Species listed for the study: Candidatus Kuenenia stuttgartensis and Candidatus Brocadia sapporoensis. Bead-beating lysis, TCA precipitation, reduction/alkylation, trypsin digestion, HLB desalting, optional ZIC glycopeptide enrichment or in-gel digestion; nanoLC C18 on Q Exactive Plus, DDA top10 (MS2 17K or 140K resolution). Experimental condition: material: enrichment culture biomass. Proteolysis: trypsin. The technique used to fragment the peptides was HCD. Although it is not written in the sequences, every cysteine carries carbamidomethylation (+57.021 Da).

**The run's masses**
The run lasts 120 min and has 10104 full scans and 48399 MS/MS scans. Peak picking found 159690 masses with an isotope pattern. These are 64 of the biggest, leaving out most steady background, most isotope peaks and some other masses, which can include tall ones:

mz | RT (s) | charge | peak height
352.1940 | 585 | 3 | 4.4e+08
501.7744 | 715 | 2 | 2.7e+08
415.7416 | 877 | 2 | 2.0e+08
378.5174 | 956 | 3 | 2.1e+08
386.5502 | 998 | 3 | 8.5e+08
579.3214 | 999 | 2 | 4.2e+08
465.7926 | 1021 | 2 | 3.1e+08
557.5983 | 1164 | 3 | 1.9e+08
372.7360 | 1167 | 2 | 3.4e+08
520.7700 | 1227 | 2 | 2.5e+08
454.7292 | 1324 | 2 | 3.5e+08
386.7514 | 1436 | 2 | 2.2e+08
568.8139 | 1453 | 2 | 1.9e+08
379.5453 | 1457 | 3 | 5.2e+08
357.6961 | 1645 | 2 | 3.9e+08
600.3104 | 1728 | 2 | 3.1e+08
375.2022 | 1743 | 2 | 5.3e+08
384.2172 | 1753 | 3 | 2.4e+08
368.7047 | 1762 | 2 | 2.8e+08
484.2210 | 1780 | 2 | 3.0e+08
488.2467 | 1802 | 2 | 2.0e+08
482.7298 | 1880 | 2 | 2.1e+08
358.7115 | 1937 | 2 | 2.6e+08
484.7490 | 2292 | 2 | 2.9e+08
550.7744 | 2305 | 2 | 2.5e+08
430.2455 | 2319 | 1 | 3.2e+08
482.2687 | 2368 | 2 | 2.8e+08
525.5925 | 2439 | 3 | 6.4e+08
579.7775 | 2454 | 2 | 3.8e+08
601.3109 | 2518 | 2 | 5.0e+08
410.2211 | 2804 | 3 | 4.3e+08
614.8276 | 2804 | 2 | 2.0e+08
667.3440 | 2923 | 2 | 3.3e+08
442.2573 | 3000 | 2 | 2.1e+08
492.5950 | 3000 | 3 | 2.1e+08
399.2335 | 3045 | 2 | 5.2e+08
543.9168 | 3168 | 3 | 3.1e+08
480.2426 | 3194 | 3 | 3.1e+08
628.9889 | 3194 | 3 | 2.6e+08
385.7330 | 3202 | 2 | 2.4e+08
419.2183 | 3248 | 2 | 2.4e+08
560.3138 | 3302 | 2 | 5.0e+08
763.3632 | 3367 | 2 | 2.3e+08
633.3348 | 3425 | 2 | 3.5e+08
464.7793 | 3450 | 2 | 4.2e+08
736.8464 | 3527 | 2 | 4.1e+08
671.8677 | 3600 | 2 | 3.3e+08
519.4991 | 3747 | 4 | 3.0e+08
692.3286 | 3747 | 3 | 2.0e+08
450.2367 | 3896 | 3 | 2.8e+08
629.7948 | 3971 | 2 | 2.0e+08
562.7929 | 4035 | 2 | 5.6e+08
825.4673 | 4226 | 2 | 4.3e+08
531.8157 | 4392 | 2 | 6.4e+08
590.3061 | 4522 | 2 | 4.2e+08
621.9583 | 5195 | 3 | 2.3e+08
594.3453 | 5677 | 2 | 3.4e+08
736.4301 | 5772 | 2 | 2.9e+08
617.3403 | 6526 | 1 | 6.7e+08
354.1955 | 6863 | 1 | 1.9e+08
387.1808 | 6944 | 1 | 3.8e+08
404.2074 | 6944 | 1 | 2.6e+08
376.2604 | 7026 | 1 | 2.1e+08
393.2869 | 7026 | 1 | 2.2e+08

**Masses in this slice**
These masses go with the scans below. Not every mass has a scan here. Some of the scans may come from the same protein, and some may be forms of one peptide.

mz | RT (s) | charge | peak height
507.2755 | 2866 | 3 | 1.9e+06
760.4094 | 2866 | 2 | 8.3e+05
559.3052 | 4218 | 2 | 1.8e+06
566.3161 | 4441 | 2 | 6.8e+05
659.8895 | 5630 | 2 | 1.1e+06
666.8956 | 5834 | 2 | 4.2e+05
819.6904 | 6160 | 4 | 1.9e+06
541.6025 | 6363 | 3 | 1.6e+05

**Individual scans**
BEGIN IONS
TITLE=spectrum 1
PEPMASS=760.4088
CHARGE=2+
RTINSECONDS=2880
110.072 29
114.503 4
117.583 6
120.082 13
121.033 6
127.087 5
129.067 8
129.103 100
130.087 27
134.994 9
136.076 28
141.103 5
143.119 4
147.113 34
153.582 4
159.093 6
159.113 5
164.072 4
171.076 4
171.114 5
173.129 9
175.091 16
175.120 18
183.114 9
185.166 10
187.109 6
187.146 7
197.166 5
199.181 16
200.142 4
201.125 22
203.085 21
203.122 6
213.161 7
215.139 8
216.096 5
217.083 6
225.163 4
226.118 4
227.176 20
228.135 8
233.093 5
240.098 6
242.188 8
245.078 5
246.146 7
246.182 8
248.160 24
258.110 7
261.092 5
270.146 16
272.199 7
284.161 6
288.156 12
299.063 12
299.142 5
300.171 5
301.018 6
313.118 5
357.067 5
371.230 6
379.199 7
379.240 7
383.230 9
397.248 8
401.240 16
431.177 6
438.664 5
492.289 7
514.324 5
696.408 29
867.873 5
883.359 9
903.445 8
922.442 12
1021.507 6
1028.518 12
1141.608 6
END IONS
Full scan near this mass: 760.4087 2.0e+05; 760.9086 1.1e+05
Shortlist:
1) KLEQVTAEEIMTK - 0.99
Peak identities: 129.103 -> y1-H2O, 147.113 -> y1, 130.087 -> y1-NH3, 248.160 -> y2, 1028.518 -> b9, 922.442 -> y8, 242.188 -> b2, 379.199 -> y3, 492.289 -> y4, 371.230 -> b3, 1021.507 -> y9, 1141.608 -> b10, 225.163 -> b2-NH3

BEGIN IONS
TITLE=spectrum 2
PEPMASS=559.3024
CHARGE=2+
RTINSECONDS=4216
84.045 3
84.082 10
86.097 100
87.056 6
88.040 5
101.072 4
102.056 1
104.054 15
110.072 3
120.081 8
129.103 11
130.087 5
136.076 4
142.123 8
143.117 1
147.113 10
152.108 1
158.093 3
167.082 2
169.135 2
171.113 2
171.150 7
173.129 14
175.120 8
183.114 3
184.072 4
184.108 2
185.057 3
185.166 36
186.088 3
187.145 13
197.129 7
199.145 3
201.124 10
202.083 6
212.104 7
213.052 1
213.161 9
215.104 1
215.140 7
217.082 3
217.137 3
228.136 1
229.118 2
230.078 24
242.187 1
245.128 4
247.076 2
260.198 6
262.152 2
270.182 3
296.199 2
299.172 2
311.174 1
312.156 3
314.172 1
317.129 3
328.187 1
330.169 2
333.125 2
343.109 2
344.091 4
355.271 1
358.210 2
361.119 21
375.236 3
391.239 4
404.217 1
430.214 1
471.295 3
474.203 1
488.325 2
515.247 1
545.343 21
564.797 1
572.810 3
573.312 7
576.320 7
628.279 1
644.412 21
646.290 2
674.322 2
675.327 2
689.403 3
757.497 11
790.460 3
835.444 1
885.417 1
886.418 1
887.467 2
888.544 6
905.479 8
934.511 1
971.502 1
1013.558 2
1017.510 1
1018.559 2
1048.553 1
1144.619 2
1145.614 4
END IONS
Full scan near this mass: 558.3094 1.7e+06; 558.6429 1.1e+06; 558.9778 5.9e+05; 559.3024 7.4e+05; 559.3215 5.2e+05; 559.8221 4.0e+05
Shortlist:
1) NDMLVGIISR - 0.90
Peak identities: 86.097 -> imm. L/I, 230.078 -> b2, 644.412 -> y6, 545.343 -> y5, 361.119 -> b3, 104.054 -> imm. M, 173.129 -> IS-CO internal, 757.497 -> y7, 201.124 -> IS internal, 175.120 -> y1, 202.083 -> a2, 87.056 -> a1, 888.544 -> y8, 88.040 -> imm. D, 245.128 -> y2-NH3, 344.091 -> b3-NH3, 471.295 -> y4-NH3, 270.182 -> LVG internal, 375.236 -> y3, 158.093 -> y1-NH3, 183.114 -> IS-H2O internal, 358.210 -> y3-NH3, 333.125 -> a3, 262.152 -> y2, 343.109 -> b3-H2O, 488.325 -> y4, 171.113 -> GI internal, 247.076 -> DM internal, 143.117 -> GI-CO internal, 213.052 -> b2-NH3, 474.203 -> b4
Probably co-isolated: VLDTLGQMLK (2+), giving 147.113 -> y1, 213.161 -> b2, 260.198 -> y2, 328.187 -> b3, 391.239 -> y3, 576.320 -> y5, 689.403 -> y6, 905.479 -> y8, 1018.559 -> y9

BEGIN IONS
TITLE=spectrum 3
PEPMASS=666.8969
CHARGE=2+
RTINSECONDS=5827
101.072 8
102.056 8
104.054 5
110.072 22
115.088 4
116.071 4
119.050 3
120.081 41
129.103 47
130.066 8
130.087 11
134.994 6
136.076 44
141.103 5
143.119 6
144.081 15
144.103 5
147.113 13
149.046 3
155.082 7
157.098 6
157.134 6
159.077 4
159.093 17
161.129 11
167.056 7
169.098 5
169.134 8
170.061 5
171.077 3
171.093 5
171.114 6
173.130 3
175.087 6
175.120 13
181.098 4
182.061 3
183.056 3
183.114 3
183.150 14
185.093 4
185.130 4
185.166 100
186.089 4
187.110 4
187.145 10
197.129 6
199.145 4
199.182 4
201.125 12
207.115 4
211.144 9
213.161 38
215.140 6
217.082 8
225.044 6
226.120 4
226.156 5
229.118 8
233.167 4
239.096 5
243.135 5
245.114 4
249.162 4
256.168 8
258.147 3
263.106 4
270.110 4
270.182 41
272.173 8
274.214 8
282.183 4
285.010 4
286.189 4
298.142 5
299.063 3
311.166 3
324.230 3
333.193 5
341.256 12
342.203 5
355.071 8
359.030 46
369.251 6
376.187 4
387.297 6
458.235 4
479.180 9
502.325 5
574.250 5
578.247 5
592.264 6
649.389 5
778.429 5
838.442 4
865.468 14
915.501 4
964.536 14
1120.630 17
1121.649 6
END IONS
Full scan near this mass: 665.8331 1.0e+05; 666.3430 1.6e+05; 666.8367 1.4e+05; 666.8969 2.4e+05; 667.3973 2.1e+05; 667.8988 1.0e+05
Shortlist: unassigned

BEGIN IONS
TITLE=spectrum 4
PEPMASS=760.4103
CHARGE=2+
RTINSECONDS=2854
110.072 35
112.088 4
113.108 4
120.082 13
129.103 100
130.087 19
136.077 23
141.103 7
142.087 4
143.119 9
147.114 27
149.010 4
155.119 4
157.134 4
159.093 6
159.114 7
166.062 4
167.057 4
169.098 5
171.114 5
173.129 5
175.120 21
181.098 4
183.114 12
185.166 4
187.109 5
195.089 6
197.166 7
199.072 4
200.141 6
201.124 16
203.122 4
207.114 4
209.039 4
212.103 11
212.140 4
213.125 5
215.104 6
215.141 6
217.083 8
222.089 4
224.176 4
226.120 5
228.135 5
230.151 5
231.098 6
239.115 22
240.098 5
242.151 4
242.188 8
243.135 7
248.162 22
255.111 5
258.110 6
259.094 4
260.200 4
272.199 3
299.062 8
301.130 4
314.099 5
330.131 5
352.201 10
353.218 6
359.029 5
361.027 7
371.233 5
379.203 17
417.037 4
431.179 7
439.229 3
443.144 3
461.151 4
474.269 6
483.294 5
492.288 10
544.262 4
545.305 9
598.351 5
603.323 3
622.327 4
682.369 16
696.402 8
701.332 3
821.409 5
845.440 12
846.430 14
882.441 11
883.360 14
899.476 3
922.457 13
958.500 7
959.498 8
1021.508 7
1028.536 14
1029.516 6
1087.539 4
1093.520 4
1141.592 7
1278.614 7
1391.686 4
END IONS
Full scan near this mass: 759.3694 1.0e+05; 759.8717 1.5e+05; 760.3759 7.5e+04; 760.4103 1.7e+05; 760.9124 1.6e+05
Same precursor as scan 1 and at about the same time. The peaks in common include scan 1's b9, b10, y1, y2, y3, y4, y8 and y9.
Shortlist:
1) KLEQVTAEEIMTK - 0.99
Peak identities: 129.103 -> y1-H2O, 147.114 -> y1, 248.162 -> y2, 130.087 -> y1-NH3, 379.203 -> y3, 682.369 -> b6-NH3, 1028.536 -> b9, 922.457 -> y8, 882.441 -> b8-NH3, 492.288 -> y4, 242.188 -> b2, 431.179 -> TAEE internal, 1278.614 -> y11, 1021.508 -> y9, 1141.592 -> b10, 474.269 -> y4-H2O, 353.218 -> b3-H2O, 330.131 -> AEE internal, 230.151 -> y2-H2O, 598.351 -> b5, 371.233 -> b3, 821.409 -> y7, 1391.686 -> y12, 224.176 -> b2-H2O, 899.476 -> b8, 603.323 -> y5-H2O

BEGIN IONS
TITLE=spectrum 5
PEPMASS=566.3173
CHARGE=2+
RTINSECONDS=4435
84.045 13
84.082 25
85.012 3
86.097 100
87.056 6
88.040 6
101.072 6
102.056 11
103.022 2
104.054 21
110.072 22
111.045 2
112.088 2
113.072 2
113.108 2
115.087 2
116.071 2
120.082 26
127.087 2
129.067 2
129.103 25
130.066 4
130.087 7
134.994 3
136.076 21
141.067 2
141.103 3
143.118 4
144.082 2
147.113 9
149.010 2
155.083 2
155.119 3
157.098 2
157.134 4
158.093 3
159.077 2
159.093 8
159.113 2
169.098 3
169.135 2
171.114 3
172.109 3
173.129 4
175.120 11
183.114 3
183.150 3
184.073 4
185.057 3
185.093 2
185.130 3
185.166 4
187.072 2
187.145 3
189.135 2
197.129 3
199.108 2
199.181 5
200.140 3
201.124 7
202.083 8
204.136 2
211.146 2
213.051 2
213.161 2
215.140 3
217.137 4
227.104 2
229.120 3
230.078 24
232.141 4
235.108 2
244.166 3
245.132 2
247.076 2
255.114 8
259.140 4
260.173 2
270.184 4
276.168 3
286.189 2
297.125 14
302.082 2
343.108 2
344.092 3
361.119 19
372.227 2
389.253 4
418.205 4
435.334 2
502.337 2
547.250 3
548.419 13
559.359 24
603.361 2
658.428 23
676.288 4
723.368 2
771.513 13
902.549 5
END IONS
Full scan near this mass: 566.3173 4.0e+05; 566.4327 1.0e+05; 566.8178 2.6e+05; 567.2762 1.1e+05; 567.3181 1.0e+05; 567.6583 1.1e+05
Compared with scan 2, this peptide measures about 14.03 Da heavier. Recurring here: scan 2's b2 and b3. Shifted by that mass: scan 2's y5 to 559.359, y6 to 658.428, y7 to 771.513.
Shortlist:
1) NDMLVGIISR(me) - 0.85
Peak identities: 86.097 -> imm. L/I, 129.103 -> VG-CO internal, 230.078 -> b2, 559.359 -> y5, 658.428 -> y6, 104.054 -> imm. M, 361.119 -> b3, 771.513 -> y7, 202.083 -> a2, 201.124 -> IS internal, 87.056 -> a1, 88.040 -> imm. D, 902.549 -> y8, 259.140 -> y2-NH3, 143.118 -> GI-CO internal, 173.129 -> IS-CO internal, 185.166 -> LV-CO internal, 217.137 -> ML-CO internal, 389.253 -> y3, 270.184 -> LVG internal, 276.168 -> y2, 183.114 -> IS-H2O internal, 344.092 -> b3-NH3, 172.109 -> y1-NH3, 171.114 -> GI internal, 245.132 -> ML internal, 213.161 -> LV internal, 247.076 -> DM internal, 372.227 -> y3-NH3, 189.135 -> y1, 343.108 -> b3-H2O, 157.098 -> VG internal, 213.051 -> b2-NH3, 502.337 -> y4

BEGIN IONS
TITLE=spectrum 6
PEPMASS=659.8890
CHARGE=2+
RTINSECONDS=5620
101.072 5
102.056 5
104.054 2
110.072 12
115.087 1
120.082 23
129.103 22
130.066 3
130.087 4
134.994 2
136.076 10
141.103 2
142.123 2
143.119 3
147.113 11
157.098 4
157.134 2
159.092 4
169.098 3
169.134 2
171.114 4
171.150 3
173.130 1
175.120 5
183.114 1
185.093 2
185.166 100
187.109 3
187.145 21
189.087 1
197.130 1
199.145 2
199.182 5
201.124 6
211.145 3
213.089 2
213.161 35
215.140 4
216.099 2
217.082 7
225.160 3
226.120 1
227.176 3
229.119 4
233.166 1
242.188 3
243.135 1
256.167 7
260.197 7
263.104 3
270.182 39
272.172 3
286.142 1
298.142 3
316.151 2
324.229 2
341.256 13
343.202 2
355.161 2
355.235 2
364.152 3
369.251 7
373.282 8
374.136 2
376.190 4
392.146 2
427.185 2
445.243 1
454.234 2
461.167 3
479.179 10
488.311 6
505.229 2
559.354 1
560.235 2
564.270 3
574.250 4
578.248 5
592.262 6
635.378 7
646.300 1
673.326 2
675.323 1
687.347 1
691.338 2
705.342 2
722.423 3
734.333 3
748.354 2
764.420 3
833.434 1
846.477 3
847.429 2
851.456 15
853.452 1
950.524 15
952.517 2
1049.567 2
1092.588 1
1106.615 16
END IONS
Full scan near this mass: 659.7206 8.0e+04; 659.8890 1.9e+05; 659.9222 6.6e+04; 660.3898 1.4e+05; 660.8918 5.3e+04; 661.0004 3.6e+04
Shortlist:
1) VIGVVSEFDLLK - 0.99
Peak identities: 185.166 -> a2, 270.182 -> b3, 213.161 -> b2, 120.082 -> imm. F, 129.103 -> y1-H2O, 1106.615 -> y10, 950.524 -> y8, 851.456 -> y7, 341.256 -> a4, 147.113 -> y1, 479.179 -> SEFD internal, 373.282 -> y3, 635.378 -> y5, 260.197 -> y2, 256.167 -> GVV internal, 369.251 -> b4, 217.082 -> SE internal, 201.124 -> DL-CO internal, 488.311 -> y4, 102.056 -> imm. E, 199.182 -> LL-CO internal, 171.114 -> IG internal, 376.190 -> FDL internal, 130.087 -> y1-NH3, 157.098 -> GV internal, 229.119 -> DL internal, 227.176 -> LL internal, 298.142 -> VSE-H2O internal, 263.104 -> FD internal, 143.119 -> IG-CO internal, 169.098 -> VS-H2O internal, 764.420 -> y6, 187.109 -> VS internal, 242.188 -> a3, 171.150 -> VV-CO internal, 364.152 -> SEF internal, 392.146 -> EFD internal, 316.151 -> VSE internal, 199.145 -> VV internal, 374.136 -> EFD-H2O internal, 505.229 -> EFDL internal, 189.087 -> SE-CO internal

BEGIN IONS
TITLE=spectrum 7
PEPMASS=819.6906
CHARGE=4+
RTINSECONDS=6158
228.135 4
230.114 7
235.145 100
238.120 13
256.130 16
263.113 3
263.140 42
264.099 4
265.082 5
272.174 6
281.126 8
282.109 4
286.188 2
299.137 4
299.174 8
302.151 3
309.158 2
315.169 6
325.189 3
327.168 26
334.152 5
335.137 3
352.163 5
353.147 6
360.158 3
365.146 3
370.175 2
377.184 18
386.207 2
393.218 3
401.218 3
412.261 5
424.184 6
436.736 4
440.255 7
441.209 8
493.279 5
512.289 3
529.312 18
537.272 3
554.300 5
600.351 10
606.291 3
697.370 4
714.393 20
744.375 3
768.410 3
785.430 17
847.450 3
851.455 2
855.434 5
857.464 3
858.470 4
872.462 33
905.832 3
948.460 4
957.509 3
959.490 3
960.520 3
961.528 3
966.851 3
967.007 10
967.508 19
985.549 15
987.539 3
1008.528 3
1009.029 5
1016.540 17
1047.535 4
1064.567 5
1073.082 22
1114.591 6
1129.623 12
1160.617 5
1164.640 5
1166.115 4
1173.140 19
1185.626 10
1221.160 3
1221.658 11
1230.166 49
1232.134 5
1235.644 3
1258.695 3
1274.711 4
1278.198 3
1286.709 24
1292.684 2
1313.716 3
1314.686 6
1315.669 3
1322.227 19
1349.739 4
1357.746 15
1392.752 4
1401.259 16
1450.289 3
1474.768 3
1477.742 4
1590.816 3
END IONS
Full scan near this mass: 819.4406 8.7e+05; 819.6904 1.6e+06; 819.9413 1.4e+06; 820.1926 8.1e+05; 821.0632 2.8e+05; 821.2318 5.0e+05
Shortlist: none found

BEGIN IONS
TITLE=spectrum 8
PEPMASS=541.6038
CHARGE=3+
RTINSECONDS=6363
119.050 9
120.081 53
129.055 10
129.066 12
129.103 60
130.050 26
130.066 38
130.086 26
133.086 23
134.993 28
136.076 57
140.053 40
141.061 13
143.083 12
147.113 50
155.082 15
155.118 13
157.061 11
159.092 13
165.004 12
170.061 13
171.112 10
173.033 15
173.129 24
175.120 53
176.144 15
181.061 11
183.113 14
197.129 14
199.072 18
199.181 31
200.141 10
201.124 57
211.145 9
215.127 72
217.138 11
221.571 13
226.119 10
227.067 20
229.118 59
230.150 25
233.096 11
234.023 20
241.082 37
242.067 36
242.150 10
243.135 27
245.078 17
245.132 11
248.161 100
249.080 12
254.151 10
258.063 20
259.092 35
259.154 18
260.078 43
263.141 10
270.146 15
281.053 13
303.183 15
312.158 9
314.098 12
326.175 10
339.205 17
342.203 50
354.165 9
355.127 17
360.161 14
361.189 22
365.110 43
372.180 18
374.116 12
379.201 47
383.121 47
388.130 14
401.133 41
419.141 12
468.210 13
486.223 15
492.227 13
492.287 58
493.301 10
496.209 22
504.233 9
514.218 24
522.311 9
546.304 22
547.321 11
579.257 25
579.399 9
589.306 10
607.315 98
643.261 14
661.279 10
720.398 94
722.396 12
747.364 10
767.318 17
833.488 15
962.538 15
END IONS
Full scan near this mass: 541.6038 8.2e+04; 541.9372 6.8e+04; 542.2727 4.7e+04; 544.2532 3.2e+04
Shortlist:
1) EDSSIEEIIDLMTK - 0.99
Peak identities: 248.161 -> y2, 607.315 -> y5, 720.398 -> y6, 129.103 -> y1-H2O, 492.287 -> y4, 342.203 -> IID internal, 147.113 -> y1, 379.201 -> y3, 401.133 -> b4-H2O, 130.086 -> y1-NH3, 230.150 -> y2-H2O, 514.218 -> b5-H2O, 361.189 -> y3-H2O, 227.067 -> b2-H2O, 372.180 -> IEE internal, 245.078 -> b2, 962.538 -> y8, 833.488 -> y7, 643.261 -> b6-H2O, 360.161 -> DLM internal, 314.098 -> b3-H2O, 419.141 -> b4, 589.306 -> y5-H2O, 747.364 -> y13(2+), 661.279 -> b6, 354.165 -> IEE-H2O internal

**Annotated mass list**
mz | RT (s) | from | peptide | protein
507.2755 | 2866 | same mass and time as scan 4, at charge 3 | KLEQVTAEEIMTK | CBS domain-containing protein (Q1PX27)
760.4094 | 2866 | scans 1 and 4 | KLEQVTAEEIMTK | CBS domain-containing protein (Q1PX27)
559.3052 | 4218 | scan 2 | NDMLVGIISR | CBS domain-containing protein (Q1PX27)
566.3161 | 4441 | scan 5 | NDMLVGIISR(me) | CBS domain-containing protein (Q1PX27)
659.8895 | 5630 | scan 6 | VIGVVSEFDLLK | CBS domain-containing protein (Q1PX27)
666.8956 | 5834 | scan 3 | not assigned | -
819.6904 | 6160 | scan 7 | not assigned | -
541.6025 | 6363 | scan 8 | EDSSIEEIIDLMTK | CBS domain-containing protein (Q1PX27)

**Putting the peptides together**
- Scans 1, 2, 4, 5, 6 and 8: 4 peptides of CBS domain-containing protein (kustc1028, Q1PX27, Kuenenia stuttgartiensis). These scans cover residues 84-95, 102-114, 121-134 and 145-154 of its 172 residues.